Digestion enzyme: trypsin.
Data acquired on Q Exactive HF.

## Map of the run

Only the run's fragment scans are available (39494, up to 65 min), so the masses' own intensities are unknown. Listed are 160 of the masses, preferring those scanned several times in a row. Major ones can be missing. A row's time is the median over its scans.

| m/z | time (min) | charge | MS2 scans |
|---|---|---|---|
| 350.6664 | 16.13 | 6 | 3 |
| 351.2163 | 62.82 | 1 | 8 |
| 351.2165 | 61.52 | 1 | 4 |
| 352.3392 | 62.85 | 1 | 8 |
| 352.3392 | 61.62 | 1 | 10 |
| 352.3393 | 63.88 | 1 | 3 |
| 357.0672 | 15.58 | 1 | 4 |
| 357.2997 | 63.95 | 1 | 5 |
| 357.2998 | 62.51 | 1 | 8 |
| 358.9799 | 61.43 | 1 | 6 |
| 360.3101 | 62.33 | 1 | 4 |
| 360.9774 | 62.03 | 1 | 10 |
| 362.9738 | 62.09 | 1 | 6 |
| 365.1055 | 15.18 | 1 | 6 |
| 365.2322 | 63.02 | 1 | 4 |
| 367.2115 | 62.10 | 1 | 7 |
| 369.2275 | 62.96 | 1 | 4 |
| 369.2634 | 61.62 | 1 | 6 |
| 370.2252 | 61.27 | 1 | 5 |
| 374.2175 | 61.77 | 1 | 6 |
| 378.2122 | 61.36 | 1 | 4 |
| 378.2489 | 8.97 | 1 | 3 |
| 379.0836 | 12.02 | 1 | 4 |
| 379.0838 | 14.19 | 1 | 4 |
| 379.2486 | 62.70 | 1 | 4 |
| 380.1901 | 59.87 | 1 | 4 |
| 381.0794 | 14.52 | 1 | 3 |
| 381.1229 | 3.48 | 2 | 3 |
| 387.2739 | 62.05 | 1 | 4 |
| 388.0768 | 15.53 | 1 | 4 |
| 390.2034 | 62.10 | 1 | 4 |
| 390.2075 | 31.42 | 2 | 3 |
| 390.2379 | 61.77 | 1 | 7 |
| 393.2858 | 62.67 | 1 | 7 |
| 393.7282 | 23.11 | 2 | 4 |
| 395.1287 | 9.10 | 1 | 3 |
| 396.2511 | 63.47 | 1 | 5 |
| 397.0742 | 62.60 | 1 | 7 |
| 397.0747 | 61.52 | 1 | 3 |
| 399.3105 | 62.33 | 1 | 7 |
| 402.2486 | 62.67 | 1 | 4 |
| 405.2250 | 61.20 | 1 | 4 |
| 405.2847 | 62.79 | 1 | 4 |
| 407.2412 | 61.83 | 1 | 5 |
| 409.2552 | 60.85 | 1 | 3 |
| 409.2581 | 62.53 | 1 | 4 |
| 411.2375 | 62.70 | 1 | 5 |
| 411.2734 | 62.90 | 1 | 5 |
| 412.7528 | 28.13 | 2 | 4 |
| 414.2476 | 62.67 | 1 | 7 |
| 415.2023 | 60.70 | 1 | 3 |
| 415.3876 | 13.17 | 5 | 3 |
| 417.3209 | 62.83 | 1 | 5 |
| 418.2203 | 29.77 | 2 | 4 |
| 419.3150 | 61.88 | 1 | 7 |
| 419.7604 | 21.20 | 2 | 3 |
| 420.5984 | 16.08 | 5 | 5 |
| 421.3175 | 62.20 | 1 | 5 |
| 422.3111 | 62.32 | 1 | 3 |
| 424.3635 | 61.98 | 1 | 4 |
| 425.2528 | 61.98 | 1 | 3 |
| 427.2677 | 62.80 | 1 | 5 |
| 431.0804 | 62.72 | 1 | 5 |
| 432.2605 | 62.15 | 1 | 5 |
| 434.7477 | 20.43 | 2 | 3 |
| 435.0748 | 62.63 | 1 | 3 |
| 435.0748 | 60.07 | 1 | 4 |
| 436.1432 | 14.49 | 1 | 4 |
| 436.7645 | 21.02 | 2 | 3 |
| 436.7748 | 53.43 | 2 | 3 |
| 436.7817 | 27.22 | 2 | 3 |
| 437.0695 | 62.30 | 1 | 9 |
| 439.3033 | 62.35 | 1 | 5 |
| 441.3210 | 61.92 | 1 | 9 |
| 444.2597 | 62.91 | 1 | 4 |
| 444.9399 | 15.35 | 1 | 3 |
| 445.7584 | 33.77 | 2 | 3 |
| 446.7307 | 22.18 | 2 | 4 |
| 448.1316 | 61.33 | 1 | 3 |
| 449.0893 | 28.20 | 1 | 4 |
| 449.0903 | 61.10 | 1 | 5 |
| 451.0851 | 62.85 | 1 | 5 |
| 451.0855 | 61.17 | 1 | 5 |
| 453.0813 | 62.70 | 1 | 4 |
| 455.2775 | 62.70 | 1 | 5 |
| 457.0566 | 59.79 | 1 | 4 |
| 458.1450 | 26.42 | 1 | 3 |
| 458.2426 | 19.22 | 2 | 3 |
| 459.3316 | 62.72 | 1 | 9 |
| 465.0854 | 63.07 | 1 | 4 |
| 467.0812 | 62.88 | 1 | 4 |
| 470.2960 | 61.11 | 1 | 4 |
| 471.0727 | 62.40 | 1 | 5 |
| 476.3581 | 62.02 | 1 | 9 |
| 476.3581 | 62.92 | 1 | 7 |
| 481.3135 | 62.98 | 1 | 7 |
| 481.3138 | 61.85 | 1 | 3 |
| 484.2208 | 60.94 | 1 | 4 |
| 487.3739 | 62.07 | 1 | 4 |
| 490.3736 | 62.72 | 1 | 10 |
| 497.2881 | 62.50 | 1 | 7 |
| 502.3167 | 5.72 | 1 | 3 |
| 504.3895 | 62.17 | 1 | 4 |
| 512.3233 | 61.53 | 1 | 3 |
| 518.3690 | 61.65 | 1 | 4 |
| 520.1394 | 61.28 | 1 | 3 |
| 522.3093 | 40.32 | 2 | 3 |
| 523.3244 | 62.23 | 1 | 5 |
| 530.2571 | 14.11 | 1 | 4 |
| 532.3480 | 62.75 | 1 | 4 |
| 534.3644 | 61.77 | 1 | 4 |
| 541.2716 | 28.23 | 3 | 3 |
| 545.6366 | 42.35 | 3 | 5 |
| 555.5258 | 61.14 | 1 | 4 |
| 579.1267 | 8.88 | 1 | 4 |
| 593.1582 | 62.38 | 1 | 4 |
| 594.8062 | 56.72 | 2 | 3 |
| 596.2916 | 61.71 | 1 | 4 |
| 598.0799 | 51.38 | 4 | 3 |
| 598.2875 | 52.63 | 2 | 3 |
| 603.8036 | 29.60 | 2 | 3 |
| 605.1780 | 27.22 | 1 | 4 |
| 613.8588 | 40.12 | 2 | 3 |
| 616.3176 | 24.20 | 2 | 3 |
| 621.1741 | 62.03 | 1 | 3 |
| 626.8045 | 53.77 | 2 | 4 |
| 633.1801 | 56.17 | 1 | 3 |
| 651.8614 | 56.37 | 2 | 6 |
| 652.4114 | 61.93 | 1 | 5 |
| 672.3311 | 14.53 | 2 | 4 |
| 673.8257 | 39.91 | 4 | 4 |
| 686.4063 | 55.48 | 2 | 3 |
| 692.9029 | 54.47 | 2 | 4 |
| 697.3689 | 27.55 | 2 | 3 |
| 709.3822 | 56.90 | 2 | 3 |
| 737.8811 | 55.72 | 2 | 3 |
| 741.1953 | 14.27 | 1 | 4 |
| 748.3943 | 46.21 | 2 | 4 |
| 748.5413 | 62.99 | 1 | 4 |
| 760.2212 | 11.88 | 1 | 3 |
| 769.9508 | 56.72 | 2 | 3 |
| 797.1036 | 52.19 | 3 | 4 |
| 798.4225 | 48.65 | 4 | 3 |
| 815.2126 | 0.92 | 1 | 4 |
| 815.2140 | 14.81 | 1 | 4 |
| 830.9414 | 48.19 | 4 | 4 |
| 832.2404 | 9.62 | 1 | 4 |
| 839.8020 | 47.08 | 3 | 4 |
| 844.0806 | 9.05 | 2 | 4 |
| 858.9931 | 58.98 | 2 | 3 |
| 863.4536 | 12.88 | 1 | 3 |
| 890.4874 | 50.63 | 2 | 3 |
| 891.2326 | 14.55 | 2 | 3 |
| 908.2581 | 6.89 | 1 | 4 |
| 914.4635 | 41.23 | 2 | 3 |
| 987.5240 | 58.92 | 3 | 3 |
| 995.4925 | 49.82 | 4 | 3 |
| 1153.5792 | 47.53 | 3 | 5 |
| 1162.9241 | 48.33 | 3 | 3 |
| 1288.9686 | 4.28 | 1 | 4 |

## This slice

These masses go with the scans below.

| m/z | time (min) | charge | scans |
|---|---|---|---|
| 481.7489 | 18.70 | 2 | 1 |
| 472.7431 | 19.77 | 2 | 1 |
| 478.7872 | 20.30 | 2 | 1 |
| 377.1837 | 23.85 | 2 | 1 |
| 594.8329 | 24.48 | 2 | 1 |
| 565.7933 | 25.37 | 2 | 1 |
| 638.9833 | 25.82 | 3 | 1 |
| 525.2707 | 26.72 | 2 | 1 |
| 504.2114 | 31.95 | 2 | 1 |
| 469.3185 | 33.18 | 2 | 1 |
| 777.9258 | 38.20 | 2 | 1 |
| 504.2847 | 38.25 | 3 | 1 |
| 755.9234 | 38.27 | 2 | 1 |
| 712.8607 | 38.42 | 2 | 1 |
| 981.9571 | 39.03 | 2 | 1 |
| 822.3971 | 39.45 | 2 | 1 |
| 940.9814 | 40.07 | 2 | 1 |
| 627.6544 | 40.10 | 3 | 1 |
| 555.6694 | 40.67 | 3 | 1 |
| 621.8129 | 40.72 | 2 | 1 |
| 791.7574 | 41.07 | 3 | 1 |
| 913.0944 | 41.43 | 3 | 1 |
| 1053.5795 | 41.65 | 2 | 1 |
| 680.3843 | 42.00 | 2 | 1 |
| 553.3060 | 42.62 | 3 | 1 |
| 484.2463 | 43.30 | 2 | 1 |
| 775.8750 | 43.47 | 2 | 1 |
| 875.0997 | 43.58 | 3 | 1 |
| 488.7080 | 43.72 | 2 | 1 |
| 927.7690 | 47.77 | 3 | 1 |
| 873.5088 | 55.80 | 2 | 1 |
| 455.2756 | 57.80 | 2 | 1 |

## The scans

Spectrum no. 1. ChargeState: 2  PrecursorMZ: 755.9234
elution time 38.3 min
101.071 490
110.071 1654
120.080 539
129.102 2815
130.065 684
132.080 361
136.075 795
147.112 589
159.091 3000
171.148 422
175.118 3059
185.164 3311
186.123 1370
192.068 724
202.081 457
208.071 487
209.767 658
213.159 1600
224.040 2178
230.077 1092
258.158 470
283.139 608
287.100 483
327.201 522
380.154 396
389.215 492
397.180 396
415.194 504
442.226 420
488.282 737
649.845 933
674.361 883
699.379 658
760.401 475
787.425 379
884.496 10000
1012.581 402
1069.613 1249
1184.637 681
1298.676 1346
Matched peaks: 884.496 y7+; 185.164 a2+; 175.118 y1+; 159.091 W immonium; 213.159 b2+; 186.123 internal GK; 1298.676 y11+; 1069.613 y9+; 230.077 internal ND; 649.845 y11++; 674.361 y5+; 488.282 y4+; 1184.637 y10+; 699.379 y12++; 327.201 b3+; 415.194 internal NDGK; 389.215 y3+; 287.100 internal NDG; 202.081 internal ND-CO; 442.226 b4+; 1012.581 y8+
Best candidate: LVNDGKPLWVVDR
ID confidence: 0.99
Runners-up: none

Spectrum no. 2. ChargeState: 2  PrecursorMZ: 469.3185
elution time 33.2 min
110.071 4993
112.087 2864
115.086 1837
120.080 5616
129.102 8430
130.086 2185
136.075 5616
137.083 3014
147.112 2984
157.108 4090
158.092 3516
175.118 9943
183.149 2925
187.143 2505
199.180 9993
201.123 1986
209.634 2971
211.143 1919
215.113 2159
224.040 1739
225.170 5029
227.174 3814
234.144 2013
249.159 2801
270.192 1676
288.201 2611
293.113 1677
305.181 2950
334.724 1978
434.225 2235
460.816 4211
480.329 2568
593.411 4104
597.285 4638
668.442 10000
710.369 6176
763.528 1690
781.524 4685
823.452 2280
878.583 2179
Matched peaks: 668.442 y6+; 175.118 y1+; 781.524 y7+; 593.411 b5+; 157.108 y1-H2O+; 158.092 y1-NH3+; 112.087 R-NH3 immonium; 288.201 b5-H2O++; 480.329 b4+; 215.113 y2-NH3+; 334.724 y6++; 270.192 b2+
Best candidate: RIPLIIGR
ID confidence: 0.99
Runners-up: none

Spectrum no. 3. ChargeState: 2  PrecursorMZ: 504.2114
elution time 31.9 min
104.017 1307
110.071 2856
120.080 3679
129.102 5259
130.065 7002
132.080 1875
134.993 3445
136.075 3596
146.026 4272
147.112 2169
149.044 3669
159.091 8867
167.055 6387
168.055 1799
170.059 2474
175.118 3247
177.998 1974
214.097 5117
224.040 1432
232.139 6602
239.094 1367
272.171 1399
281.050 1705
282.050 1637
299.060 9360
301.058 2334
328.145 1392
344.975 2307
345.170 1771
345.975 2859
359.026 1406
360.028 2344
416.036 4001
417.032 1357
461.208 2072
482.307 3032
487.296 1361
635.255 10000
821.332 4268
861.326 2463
Matched peaks: 635.255 y5+; 159.091 W immonium; 232.139 y2+; 821.332 y6+; 175.118 y1+; 461.208 y4+; 345.170 a2+
Best candidate: WWC[+71.0371]NDGR
ID confidence: 0.90
Runners-up: none

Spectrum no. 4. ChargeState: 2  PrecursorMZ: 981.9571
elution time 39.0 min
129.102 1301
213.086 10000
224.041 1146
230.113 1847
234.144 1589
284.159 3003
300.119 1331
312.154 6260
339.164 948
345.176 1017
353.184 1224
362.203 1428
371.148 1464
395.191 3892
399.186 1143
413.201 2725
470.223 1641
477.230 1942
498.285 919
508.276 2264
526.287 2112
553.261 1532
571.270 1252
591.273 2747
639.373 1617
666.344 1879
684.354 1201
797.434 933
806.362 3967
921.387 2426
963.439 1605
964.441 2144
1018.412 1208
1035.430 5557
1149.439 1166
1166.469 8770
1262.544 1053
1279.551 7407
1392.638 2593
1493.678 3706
Matched peaks: 213.086 internal PD; 1166.469 y10+; 1279.551 y11+; 312.154 internal PDV; 1035.430 y9+; 806.362 y7+; 1493.678 y13+; 591.273 y5+; 413.201 internal PDVT; 1392.638 y12+; 921.387 y8+; 526.287 internal PDVTL; 477.230 y4+; 666.344 b7-H2O+; 470.223 b5+; 639.373 internal PDVTLL; 234.144 y2+; 553.261 b6-H2O+; 362.203 y3+; 300.119 internal SPD; 129.102 y1-H2O+; 571.270 b6+; 1018.412 y9-NH3+; 684.354 b7+; 1149.439 y10-NH3+; 399.186 internal SPDV; 345.176 y3-NH3+; 797.434 b8+
Best candidate: ASPDVTLLMNDSQNDQSK
ID confidence: 0.99
Runners-up: none

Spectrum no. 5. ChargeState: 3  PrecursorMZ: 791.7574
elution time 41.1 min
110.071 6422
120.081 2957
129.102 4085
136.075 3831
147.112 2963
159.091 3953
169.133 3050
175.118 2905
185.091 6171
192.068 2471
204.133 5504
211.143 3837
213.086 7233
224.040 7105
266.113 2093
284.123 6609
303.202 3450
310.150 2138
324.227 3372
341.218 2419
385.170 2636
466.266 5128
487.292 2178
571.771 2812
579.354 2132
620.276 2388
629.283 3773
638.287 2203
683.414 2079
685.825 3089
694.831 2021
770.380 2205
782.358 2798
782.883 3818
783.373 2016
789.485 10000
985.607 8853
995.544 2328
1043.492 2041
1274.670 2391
Matched peaks: 789.485 y7+; 985.607 y9+; 213.086 b2+; 284.123 b3+; 110.071 H immonium; 185.091 a2+; 204.133 y2+; 466.266 y4+; 129.102 y1-H2O+; 211.143 internal LP; 136.075 Y immonium; 629.283 b13-H2O++; 303.202 y3+; 324.227 internal PLI; 685.825 b14-H2O++; 147.112 y1+; 385.170 b4+; 638.287 b13++; 487.292 internal PLIY; 310.150 internal AHT; 579.354 y5+; 266.113 b3-H2O+; 683.414 internal PVPLIY; 694.831 b14++
Best candidate: DPATGQAHTAHTSLPVPLIYVGK
ID confidence: 0.99
Runners-up: none

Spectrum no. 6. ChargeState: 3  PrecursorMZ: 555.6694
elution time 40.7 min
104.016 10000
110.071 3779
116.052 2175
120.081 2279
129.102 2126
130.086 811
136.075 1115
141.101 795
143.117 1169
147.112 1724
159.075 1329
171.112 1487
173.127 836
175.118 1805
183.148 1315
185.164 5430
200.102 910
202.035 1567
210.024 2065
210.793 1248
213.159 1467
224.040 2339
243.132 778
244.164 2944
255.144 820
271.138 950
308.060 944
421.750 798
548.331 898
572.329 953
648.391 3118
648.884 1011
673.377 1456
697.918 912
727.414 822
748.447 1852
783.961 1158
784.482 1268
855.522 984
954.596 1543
Matched peaks: 185.164 a2+; 244.164 y2+; 129.102 y1-H2O+; 147.112 y1+; 954.596 y8+; 213.159 b2+; 855.522 y7+; 271.138 internal AAQ; 130.086 y1-NH3+
Best candidate: VLEAAQVVLKEQLPK
ID confidence: 0.90
Runners-up: none

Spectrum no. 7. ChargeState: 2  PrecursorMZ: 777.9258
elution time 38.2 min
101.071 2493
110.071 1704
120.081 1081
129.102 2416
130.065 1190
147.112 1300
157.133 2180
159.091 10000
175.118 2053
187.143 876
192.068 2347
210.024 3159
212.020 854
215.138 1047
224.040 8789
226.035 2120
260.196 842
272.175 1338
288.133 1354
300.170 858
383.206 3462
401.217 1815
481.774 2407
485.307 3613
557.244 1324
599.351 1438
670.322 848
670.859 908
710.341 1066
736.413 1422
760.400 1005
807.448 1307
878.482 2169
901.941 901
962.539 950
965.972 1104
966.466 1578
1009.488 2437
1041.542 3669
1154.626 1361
Matched peaks: 159.091 W immonium; 1041.542 y9+; 485.307 y4+; 383.206 b3-H2O+; 101.071 Q immonium; 129.102 y1-H2O+; 878.482 y8+; 401.217 b3+; 110.071 H immonium; 599.351 y5+; 736.413 y6+; 1154.626 y10+; 288.133 internal TW; 272.175 internal WL-CO; 807.448 y7+; 147.112 y1+; 215.138 b2+; 670.859 y11++; 187.143 a2+; 300.170 internal WL; 260.196 y2+
Best candidate: ITWLYAAHNPQLK
ID confidence: 0.99
Runners-up: none

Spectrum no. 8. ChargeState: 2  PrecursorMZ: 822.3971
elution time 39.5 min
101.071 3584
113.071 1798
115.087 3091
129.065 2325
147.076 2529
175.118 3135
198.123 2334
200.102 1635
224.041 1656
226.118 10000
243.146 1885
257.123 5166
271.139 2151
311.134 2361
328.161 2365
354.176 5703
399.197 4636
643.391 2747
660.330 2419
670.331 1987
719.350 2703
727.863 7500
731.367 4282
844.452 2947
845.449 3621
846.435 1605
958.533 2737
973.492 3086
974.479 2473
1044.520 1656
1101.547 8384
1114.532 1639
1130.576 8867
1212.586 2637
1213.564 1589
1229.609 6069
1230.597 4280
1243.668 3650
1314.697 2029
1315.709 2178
Matched peaks: 1101.547 y10+; 727.863 y13++; 1229.609 y11+; 354.176 internal PQQ; 257.123 internal QGA; 731.367 y6+; 845.449 y7+ isotope; 101.071 Q immonium; 175.118 y1+; 973.492 y8+; 844.452 y7+; 719.350 y13-NH3++; 1212.586 y11-NH3+; 660.330 y5+; 670.331 y12-H2O++; 1044.520 y9+
Best candidate: GMPQQGAELAEELNR isolated at M+1
ID confidence: 0.99
Runners-up: none

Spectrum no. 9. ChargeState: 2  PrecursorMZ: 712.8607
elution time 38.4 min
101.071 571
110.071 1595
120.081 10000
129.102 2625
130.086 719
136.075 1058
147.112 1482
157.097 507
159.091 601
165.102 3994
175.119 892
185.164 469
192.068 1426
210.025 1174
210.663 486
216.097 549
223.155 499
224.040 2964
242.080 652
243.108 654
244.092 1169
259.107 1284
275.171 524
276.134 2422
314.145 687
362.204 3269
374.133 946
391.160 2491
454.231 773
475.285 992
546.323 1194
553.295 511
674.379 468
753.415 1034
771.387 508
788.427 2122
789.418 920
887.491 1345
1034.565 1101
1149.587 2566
Matched peaks: 120.081 F immonium; 362.204 y3+; 129.102 y1-H2O+; 1149.587 y10+; 391.160 b3+; 276.134 b2+; 788.427 y7+; 147.112 y1+; 887.491 y8+; 259.107 b2-NH3+; 546.323 y5+; 244.092 internal QD; 1034.565 y9+; 475.285 y4+; 374.133 b3-NH3+; 130.086 y1-NH3+; 314.145 internal NQA; 243.108 internal NQ; 101.071 Q immonium; 216.097 internal SQ; 275.171 y2+; 674.379 y6+
Best candidate: FQDFVNQAISQK
ID confidence: 0.99
Runners-up: none

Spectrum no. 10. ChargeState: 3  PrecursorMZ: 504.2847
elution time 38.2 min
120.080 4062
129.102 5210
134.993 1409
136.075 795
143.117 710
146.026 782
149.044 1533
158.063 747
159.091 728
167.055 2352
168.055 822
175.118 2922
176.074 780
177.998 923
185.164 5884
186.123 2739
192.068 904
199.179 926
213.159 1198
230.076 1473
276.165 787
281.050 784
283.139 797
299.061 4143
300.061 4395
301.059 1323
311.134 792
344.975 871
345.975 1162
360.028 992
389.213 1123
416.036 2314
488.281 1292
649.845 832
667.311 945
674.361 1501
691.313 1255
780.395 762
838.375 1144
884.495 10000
Same neutral mass as scan 1, at another charge and at about the same time. The peaks in common include that scan's b2+, y1+, y3+, y4+, y5+, y7+ and y11++.
Matched peaks: 884.495 y7+; 185.164 a2+; 175.118 y1+; 674.361 y5+; 488.281 y4+; 213.159 b2+; 389.213 y3+; 649.845 y11++; 159.091 W immonium
Best candidate: LVNDGKPLWVVDR
ID confidence: 0.99
Runners-up: none

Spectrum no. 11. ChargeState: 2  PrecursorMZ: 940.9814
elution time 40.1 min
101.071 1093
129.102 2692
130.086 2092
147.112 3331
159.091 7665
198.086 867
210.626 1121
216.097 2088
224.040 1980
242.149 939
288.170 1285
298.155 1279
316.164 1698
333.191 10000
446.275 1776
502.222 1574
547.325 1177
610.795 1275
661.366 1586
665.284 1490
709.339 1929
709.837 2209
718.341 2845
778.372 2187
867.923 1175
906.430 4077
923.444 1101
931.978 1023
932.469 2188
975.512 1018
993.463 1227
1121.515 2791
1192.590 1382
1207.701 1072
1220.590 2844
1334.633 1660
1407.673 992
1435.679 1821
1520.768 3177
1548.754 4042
Matched peaks: 333.191 y2+; 159.091 W immonium; 906.430 b7+; 1548.754 b13+; 147.112 y1+; 1520.768 a13+; 718.341 b12++; 1220.590 b10+; 1121.515 b9+; 129.102 y1-H2O+; 709.837 b12-NH3++; 932.469 prec-NH3++; 778.372 b6+; 130.086 y1-NH3+; 216.097 internal QS; 709.339 b12-H2O++; 1435.679 b12+; 446.275 y3+; 316.164 y2-NH3+; 1334.633 b11+; 661.366 y5+; 502.222 b4+; 665.284 b5+; 1192.590 a10+; 610.795 b10++; 993.463 b8+; 547.325 y4+; 867.923 b14++; 101.071 Q immonium; 931.978 prec-H2O++; 975.512 y8+; 1407.673 a12+; 242.149 internal LQ; 198.086 internal QS-H2O
Best candidate: SREEYLQSQVNTLWK
ID confidence: 0.99
Runners-up: none

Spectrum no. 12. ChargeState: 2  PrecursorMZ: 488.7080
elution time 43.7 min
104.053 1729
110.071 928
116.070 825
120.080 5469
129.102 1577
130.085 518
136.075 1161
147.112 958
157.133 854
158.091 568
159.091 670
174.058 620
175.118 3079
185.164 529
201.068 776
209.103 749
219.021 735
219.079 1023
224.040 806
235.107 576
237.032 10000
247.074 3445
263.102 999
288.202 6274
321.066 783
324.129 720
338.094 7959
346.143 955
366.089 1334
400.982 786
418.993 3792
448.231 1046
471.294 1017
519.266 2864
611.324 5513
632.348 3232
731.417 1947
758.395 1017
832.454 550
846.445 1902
Matched peaks: nothing assigned
Best candidate: none found
Seems to contain ions of: MDVLAWSR (2+, m/z 489.25): 175.118 y1+; 247.074 b2+; 346.143 b3+; 448.231 y3+; 519.266 y4+; 632.348 y5+; 731.417 y6+; 846.445 y7+

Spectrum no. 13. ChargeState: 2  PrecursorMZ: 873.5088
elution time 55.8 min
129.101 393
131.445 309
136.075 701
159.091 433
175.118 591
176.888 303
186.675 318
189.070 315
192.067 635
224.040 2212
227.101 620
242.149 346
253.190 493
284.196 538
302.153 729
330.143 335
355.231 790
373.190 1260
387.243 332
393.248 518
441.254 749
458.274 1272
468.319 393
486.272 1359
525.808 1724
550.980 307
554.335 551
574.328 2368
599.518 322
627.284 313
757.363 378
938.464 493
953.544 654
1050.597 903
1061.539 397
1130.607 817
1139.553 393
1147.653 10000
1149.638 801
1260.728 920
Matched peaks: 1147.653 y10+; 574.328 y10++; 525.808 y9++; 486.272 b5+; 458.274 a5+; 373.190 b4+; 1260.728 y11+; 1050.597 y9+; 355.231 internal LQL; 302.153 internal LMG; 953.544 y8+; 175.118 y1+; 284.196 internal GLL; 242.149 internal LQ; 189.070 internal MG
Best candidate: ALMGLLPPPLQLQAQR
ID confidence: 0.90
Runners-up: none

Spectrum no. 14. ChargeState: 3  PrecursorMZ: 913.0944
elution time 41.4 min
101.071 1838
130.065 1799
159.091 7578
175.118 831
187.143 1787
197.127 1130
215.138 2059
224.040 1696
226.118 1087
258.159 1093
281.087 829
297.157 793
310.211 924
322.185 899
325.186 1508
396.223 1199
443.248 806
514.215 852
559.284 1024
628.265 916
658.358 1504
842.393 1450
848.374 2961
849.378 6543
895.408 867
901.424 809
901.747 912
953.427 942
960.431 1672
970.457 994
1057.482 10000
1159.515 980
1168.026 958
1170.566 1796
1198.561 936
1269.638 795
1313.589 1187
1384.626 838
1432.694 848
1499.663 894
Matched peaks: nothing assigned
Best candidate: no peptide assigned

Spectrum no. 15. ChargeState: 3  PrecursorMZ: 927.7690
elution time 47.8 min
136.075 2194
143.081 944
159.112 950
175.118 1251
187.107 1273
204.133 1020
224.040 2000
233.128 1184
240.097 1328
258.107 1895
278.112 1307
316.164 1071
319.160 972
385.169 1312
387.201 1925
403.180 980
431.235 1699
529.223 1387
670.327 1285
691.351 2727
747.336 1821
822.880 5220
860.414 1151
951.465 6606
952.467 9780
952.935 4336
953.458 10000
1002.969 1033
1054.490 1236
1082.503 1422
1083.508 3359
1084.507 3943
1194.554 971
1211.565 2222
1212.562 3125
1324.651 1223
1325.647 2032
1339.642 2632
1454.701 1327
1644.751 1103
Matched peaks: 822.880 y16++; 952.935 y18++; 136.075 Y immonium; 387.201 internal PAFA; 258.107 internal DAA; 747.336 y8+; 431.235 y4+; 278.112 b2+; 175.118 y1+; 1054.490 y11+; 860.414 y9+; 1644.751 y16+; 316.164 internal PAF
Best candidate: YNNPAFAVPYPTMNFGHISGGDAANR
ID confidence: 0.90
Runners-up: none
Probable co-eluting peptide: AAEQELQMPYPFNSAR (2+, m/z 926.44): 143.081 b2+; 529.223 b5+; 691.351 y6+; 951.465 y8+; 1082.503 y9+

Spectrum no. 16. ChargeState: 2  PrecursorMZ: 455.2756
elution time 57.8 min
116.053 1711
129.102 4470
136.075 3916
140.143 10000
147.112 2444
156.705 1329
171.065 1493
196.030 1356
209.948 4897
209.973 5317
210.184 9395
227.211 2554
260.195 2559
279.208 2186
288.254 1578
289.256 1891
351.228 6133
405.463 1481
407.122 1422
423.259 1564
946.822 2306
Matched peaks: nothing assigned
Best candidate: not identified

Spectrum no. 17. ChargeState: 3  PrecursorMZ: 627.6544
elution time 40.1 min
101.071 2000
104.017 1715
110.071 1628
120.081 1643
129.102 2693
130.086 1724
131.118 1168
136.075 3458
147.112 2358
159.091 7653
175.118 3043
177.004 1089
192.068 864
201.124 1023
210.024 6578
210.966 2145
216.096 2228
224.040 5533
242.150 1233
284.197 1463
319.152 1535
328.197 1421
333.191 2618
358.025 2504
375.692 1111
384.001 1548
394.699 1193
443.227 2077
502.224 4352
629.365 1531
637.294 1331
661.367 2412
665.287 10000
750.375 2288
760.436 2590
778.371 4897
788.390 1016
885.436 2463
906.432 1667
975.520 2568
The same neutral mass as scan 11, at another charge and at about the same time. Recurring here: scan 11's b4+, b5+, b6+, b7+, y1+, y2+, y5+ and y8+.
Matched peaks: 665.287 b5+; 159.091 W immonium; 778.371 b6+; 502.224 b4+; 136.075 Y immonium; 129.102 y1-H2O+; 333.191 y2+; 760.436 y6+; 975.520 y8+; 661.367 y5+; 147.112 y1+; 750.375 a6+; 216.096 internal QS; 443.227 internal QSQV; 101.071 Q immonium; 130.086 y1-NH3+; 906.432 b7+; 637.294 a5+; 242.150 internal LQ
Best candidate: SREEYLQSQVNTLWK
ID confidence: 0.99
Runners-up: none

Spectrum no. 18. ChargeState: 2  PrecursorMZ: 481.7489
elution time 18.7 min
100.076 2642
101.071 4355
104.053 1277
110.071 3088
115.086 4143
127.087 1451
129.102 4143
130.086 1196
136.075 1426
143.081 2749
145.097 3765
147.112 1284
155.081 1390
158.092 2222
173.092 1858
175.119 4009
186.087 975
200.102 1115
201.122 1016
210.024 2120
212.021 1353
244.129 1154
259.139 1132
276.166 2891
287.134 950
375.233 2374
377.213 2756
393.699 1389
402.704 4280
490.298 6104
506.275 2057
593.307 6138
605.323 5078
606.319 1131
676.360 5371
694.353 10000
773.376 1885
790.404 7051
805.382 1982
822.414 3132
Matched peaks: 790.404 y7+; 490.298 y4+; 676.360 y6+; 605.323 y5+; 175.119 y1+; 145.097 a2+; 276.166 y2+; 377.213 y3+; 158.092 y1-NH3+; 773.376 y7-NH3+; 173.092 b2+; 155.081 b2-H2O+; 259.139 a3+; 186.087 internal NA; 287.134 b3+
Best candidate: ATNADLTTR
ID confidence: 0.99
Runners-up: none

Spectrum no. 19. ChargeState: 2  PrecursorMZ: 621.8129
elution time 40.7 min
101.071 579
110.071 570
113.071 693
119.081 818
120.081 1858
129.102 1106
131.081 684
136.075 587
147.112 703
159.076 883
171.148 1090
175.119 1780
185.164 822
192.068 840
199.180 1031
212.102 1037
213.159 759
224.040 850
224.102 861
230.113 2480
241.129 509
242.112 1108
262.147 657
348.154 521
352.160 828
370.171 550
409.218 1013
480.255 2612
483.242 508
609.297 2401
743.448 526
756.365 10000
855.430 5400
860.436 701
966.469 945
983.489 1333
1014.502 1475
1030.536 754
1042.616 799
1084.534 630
Matched peaks: 756.365 y6+; 855.430 y7+; 480.255 y4+; 230.113 internal TQ; 609.297 y5+; 120.081 F immonium; 175.119 y1+; 983.489 y8+; 242.112 b3-H2O+; 212.102 internal TQ-H2O; 409.218 y3+; 966.469 y8-NH3+; 159.076 b2+; 131.081 a2+; 262.147 y2+; 1084.534 y9+; 101.071 Q immonium; 370.171 b4-H2O+; 348.154 internal FEA; 483.242 y8-H2O++
Best candidate: GTTQVFEAFSR
ID confidence: 0.90
Runners-up: none

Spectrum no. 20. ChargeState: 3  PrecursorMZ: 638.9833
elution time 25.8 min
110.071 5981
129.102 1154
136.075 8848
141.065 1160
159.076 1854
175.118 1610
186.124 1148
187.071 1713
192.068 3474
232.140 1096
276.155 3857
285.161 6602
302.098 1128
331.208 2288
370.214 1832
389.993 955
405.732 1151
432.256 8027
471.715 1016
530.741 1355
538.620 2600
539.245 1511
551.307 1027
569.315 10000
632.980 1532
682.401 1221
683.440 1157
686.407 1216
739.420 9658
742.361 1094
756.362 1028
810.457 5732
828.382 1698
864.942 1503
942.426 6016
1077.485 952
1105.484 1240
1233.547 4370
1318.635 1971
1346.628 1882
Matched peaks: 569.315 y5+; 739.420 y7+; 136.075 Y immonium; 432.256 y4+; 285.161 y5++; 942.426 b8+; 110.071 H immonium; 810.457 y8+; 1233.547 b11+; 276.155 y5-H2O++; 538.620 y14+++; 331.208 y3+; 1318.635 a12+; 1346.628 b12+; 159.076 a2+; 370.214 y7++; 187.071 b2+; 828.382 b7+; 175.118 y1+; 632.980 prec-H2O+++; 864.942 y15++; 1105.484 b9+; 682.401 y6+; 405.732 y8++; 302.098 b3+; 232.140 y2+; 551.307 y5-H2O+; 471.715 b8++
Best candidate: GEDLREQNYAGIHTVGR
ID confidence: 0.99
Runners-up: none

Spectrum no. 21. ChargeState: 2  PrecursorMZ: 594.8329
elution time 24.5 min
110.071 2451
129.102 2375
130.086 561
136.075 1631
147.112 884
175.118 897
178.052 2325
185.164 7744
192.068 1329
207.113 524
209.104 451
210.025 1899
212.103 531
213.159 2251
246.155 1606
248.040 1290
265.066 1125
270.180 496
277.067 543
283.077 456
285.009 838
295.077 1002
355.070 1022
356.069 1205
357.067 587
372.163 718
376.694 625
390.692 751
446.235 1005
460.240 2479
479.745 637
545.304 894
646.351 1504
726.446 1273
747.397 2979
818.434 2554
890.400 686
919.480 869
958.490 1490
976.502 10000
Matched peaks: 976.502 y10+; 185.164 a2+; 747.397 y7+; 818.434 y8+; 460.240 y9++; 213.159 b2+; 246.155 y2+; 646.351 y6+; 958.490 y10-H2O+; 446.235 y4+; 175.118 y1+; 545.304 y5+; 919.480 y9+; 479.745 y10-H2O++; 270.180 b3+
Best candidate: VIGTATTVAEAR
ID confidence: 0.99
Runners-up: none

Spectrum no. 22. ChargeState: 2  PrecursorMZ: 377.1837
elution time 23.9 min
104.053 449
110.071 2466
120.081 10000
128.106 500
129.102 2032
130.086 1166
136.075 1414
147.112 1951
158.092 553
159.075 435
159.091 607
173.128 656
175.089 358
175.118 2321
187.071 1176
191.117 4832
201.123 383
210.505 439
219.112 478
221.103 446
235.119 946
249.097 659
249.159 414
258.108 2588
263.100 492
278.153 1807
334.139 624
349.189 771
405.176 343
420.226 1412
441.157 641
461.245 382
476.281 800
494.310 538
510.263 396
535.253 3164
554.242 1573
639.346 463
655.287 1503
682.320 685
Matched peaks: 120.081 F immonium; 191.117 a2+; 535.253 y5+; 258.108 internal DAA; 129.102 y1-H2O+; 147.112 y1+; 278.153 y2+; 420.226 y4+; 187.071 internal DA; 130.086 y1-NH3+; 349.189 y3+; 682.320 y6+; 334.139 b3+; 263.100 internal FD; 219.112 b2+; 104.053 M immonium; 159.075 internal DA-CO; 405.176 b4+
Best candidate: AFDAAMK
ID confidence: 0.99
Runners-up: none

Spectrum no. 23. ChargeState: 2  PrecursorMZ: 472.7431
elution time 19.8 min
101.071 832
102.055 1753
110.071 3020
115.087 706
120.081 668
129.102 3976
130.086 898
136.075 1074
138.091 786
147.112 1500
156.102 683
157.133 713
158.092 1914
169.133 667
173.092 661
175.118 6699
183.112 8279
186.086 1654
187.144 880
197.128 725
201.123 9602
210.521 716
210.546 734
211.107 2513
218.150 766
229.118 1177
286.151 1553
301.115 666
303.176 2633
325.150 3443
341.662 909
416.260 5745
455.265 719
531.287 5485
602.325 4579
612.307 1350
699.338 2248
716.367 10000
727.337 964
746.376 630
Matched peaks: 716.367 y6+; 201.123 a2+; 175.118 y1+; 416.260 y3+; 531.287 y4+; 602.325 y5+; 325.150 b3-H2O+; 303.176 y2+; 211.107 b2-H2O+; 699.338 y6-NH3+; 158.092 y1-NH3+; 102.055 a1+; 186.086 internal NA; 286.151 y2-NH3+; 229.118 b2+; 101.071 Q immonium; 301.115 internal NAD
Best candidate: EVNADIQR
ID confidence: 0.98
Runners-up: none

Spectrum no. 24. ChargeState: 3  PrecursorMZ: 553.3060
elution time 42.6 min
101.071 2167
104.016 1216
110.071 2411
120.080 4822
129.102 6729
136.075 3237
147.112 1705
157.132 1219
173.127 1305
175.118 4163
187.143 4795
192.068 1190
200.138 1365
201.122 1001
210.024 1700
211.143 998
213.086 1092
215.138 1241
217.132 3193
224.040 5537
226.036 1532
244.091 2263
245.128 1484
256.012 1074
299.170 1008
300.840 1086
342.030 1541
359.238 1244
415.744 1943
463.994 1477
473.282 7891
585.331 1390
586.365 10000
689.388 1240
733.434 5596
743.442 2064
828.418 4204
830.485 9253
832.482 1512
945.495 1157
Matched peaks: 586.365 y5+; 830.485 y7+; 473.282 y4+; 733.434 y6+; 120.080 b3-H2O++; 828.418 b8+; 175.118 y1+; 217.132 internal PF-CO; 244.091 internal QD; 101.071 Q immonium; 415.744 y7++; 245.128 internal PF; 585.331 b6+; 200.138 b2+; 173.127 internal SL-CO; 359.238 y3+; 213.086 internal DP; 299.170 internal LNA; 201.122 internal SL
Best candidate: AKGQSLQDPFLNALR
ID confidence: 0.99
Runners-up: none

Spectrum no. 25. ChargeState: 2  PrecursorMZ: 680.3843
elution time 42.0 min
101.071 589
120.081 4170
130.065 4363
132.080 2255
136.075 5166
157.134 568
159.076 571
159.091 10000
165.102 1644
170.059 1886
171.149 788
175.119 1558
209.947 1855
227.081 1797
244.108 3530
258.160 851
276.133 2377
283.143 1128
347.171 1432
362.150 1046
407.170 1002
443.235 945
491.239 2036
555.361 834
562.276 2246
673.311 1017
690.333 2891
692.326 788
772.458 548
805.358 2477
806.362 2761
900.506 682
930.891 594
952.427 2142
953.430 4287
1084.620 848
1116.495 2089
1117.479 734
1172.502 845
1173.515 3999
Matched peaks: 120.081 F immonium; 276.133 b2+; 347.171 b3+; 443.235 b4-NH3+; 1084.620 y12+; 900.506 y10+; 101.071 Q immonium; 772.458 y8+
Best candidate: FQALGAGVVIDAAK
ID confidence: 0.90
Runners-up: none
Probable co-eluting peptide: WGYFDQAGQMR (2+, m/z 679.80): 175.119 y1+; 244.108 b2+; 407.170 b3+; 491.239 y4+; 562.276 y5+; 690.333 y6+; 805.358 y7+; 952.427 y8+; 1172.502 y10+

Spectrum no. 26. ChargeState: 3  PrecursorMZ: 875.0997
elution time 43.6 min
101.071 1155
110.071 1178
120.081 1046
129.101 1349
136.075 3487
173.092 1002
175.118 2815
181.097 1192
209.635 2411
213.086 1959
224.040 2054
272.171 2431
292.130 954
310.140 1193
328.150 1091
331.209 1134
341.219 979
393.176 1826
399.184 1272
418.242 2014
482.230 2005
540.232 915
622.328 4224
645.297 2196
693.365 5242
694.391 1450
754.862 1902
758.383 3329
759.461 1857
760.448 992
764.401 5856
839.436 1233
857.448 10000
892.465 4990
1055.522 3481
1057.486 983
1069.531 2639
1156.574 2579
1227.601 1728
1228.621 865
Matched peaks: 857.448 b8+; 764.401 y8+; 693.365 y7+; 892.465 y9+; 622.328 y6+; 136.075 Y immonium; 1055.522 y10+; 758.383 b7+; 175.118 y1+; 1069.531 b10+; 1156.574 y11+; 645.297 b6+; 418.242 y4+; 482.230 b5+; 213.086 internal PD; 393.176 internal TYQ; 1227.601 y12+; 399.184 internal PTEA; 839.436 b8-H2O+; 310.140 internal PDP; 110.071 H immonium; 101.071 Q immonium; 331.209 y3+; 328.150 internal PTE; 120.081 F immonium; 173.092 internal AT; 292.130 internal YQ; 540.232 internal PDPTE
Best candidate: SVSAHYLVPDPTEATYQAAGFSGVR
ID confidence: 0.99
Runners-up: none

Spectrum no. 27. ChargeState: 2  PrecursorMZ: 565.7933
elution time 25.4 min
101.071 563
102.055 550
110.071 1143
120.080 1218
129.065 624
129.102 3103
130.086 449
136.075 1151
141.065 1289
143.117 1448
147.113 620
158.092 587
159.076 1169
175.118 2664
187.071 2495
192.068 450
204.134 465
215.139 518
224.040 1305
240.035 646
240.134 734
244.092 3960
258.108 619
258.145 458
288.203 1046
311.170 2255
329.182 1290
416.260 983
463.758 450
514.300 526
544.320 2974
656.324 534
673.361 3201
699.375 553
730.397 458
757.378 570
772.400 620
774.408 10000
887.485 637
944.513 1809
Matched peaks: 774.408 y6+; 244.092 b3+; 673.361 y5+; 544.320 y4+; 175.118 y1+; 187.071 b2+; 944.513 y8+; 159.076 a2+; 288.203 y2+; 416.260 y3+; 887.485 y7+; 258.108 internal EQ; 158.092 y1-NH3+; 757.378 y6-NH3+; 101.071 Q immonium; 102.055 E immonium; 215.139 internal LT; 463.758 y8-H2O++
Best candidate: ADGLTEQQLR
ID confidence: 0.99
Runners-up: none

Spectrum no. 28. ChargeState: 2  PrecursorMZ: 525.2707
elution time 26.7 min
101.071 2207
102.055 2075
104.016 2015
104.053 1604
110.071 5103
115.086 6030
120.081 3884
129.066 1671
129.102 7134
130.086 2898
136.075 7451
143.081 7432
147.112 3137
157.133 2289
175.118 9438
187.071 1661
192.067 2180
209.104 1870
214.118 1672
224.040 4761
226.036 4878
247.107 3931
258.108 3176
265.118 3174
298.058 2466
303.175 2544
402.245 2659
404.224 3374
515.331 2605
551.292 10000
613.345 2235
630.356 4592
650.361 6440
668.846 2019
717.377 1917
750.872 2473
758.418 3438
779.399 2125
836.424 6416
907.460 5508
Matched peaks: 551.292 y5+; 175.118 y1+; 143.081 b2+; 650.361 y6+; 836.424 y8+; 115.086 a2+; 907.460 y9+; 120.081 F immonium; 404.224 y4+; 258.108 internal AGE; 101.071 internal AG-CO; 779.399 y7+; 102.055 E immonium; 214.118 b3+; 129.066 internal AG; 187.071 internal GE
Best candidate: AAAGEVFAASR
ID confidence: 0.99
Runners-up: none

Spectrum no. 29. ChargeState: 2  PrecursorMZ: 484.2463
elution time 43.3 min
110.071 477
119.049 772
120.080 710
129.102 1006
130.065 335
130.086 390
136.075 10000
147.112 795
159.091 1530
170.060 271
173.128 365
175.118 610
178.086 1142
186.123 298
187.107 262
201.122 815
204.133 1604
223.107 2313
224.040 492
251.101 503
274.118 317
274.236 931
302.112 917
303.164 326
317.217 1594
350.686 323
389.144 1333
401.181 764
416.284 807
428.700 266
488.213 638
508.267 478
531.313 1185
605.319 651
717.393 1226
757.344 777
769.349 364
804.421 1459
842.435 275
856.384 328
Matched peaks: 136.075 Y immonium; 223.107 a2+; 204.133 y2+; 317.217 y3+; 159.091 W immonium; 804.421 y7+; 389.144 internal SWD; 717.393 y6+; 531.313 y5+; 129.102 y1-H2O+; 302.112 internal WD; 416.284 y4+; 147.112 y1+; 401.181 internal WDV; 488.213 internal SWDV; 251.101 b2+; 130.086 y1-NH3+; 350.686 y6-NH3++; 274.118 internal SW; 186.123 y2-H2O+; 187.107 y2-NH3+
Best candidate: YSWDVLGK
ID confidence: 0.99
Runners-up: none

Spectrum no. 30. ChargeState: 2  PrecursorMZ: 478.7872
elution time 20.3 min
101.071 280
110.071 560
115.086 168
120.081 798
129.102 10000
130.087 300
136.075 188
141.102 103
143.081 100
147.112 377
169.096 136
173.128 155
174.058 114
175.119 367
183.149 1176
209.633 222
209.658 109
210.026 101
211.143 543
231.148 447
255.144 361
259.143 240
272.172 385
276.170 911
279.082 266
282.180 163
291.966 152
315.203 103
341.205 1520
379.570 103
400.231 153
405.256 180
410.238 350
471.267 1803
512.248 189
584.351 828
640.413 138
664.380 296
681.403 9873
Matched peaks: 681.403 y6+; 471.267 y4+; 341.205 y6++; 183.149 internal PI-CO; 276.170 b2+; 584.351 y5+; 120.081 F immonium; 211.143 internal PI; 272.172 y2+; 175.119 y1+; 255.144 y2-NH3+; 410.238 internal PIAQ; 664.380 y6-NH3+; 101.071 Q immonium; 259.143 b2-NH3+; 405.256 y7++; 282.180 internal PIA; 400.231 y3+
Best candidate: FKPIAQPR
ID confidence: 0.99
Runners-up: none

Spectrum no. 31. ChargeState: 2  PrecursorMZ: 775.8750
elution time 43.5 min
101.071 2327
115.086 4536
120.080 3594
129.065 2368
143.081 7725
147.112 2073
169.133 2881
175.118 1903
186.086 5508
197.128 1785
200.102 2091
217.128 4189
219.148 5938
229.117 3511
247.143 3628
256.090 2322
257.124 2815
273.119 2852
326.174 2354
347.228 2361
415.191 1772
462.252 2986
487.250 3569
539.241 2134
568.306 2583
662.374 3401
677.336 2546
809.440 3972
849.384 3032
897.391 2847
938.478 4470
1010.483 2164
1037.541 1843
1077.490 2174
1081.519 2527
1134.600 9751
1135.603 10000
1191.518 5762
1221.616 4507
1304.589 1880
Matched peaks: 219.148 a2+; 1191.518 y12+; 247.143 b2+; 120.080 F immonium; 849.384 y8+; 677.336 y6+; 539.241 y10++; 175.118 y1+
Best candidate: FVIGGPMGDC[+71.0371]GLTGR
ID confidence: 0.90
Runners-up: none
Probable co-eluting peptide: AAGQSPVEFTVDSLK (2+, m/z 774.90): 143.081 b2+; 147.112 y1+; 200.102 b3+; 347.228 y3+; 415.191 b5+; 462.252 y4+; 809.440 y7+; 938.478 y8+; 1037.541 y9+; 1134.600 y10+

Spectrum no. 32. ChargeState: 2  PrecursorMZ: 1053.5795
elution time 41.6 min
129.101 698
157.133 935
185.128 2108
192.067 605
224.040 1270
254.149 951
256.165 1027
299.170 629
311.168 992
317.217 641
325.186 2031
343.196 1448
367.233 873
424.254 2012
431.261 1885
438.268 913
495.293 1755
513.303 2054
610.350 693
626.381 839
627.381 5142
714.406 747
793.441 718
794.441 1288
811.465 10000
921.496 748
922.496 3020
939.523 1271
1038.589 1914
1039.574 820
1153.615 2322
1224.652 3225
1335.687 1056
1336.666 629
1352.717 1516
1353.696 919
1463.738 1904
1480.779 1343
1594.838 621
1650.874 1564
Matched peaks: 811.465 y8+; 627.381 y6+; 1224.652 y12+; 922.496 y9-NH3+; 1153.615 y11+; 185.128 b2+; 513.303 b6+; 325.186 b4-H2O+; 1038.589 y10+; 1463.738 y14-NH3+; 431.261 y4+; 495.293 b6-H2O+; 1650.874 y16+; 1352.717 y13+; 343.196 b4+; 1480.779 y14+; 794.441 y8-NH3+; 939.523 y9+; 1335.687 y13-NH3+; 256.165 b3+; 311.168 internal PVN; 157.133 a2+; 438.268 b5-H2O+; 626.381 b7+; 714.406 y7+; 129.101 y1-H2O+; 610.350 y6-NH3+; 317.217 y3+; 299.170 internal GIQ
Best candidate: ALASLGIQQADVQPSPVNGLK
ID confidence: 0.99
Runners-up: none

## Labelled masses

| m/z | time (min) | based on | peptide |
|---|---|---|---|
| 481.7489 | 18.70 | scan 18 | ATNADLTTR |
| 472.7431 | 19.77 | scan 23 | EVNADIQR |
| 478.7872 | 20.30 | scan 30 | FKPIAQPR |
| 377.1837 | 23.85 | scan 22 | AFDAAMK |
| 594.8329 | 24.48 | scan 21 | VIGTATTVAEAR |
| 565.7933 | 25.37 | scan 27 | ADGLTEQQLR |
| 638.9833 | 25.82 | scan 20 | GEDLREQNYAGIHTVGR |
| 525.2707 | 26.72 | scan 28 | AAAGEVFAASR |
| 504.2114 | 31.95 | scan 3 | WWC[+71.0371]NDGR |
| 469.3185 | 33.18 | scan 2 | RIPLIIGR |
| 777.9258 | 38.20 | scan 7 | ITWLYAAHNPQLK |
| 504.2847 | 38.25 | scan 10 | LVNDGKPLWVVDR |
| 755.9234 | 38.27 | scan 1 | LVNDGKPLWVVDR |
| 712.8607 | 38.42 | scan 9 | FQDFVNQAISQK |
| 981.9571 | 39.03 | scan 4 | ASPDVTLLMNDSQNDQSK |
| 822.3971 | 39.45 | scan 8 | GMPQQGAELAEELNR isolated at M+1 |
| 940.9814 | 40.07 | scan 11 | SREEYLQSQVNTLWK |
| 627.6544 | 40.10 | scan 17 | SREEYLQSQVNTLWK |
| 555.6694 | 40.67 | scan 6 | VLEAAQVVLKEQLPK |
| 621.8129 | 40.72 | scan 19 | GTTQVFEAFSR |
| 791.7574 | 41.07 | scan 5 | DPATGQAHTAHTSLPVPLIYVGK |
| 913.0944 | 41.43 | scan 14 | unassigned |
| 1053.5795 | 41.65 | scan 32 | ALASLGIQQADVQPSPVNGLK |
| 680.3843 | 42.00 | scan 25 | FQALGAGVVIDAAK |
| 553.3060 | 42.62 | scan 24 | AKGQSLQDPFLNALR |
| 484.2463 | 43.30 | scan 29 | YSWDVLGK |
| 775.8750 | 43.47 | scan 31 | FVIGGPMGDC[+71.0371]GLTGR |
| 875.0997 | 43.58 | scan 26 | SVSAHYLVPDPTEATYQAAGFSGVR |
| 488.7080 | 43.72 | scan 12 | unassigned |
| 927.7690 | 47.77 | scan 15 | YNNPAFAVPYPTMNFGHISGGDAANR |
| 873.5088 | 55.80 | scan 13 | ALMGLLPPPLQLQAQR |
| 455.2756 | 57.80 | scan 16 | unassigned |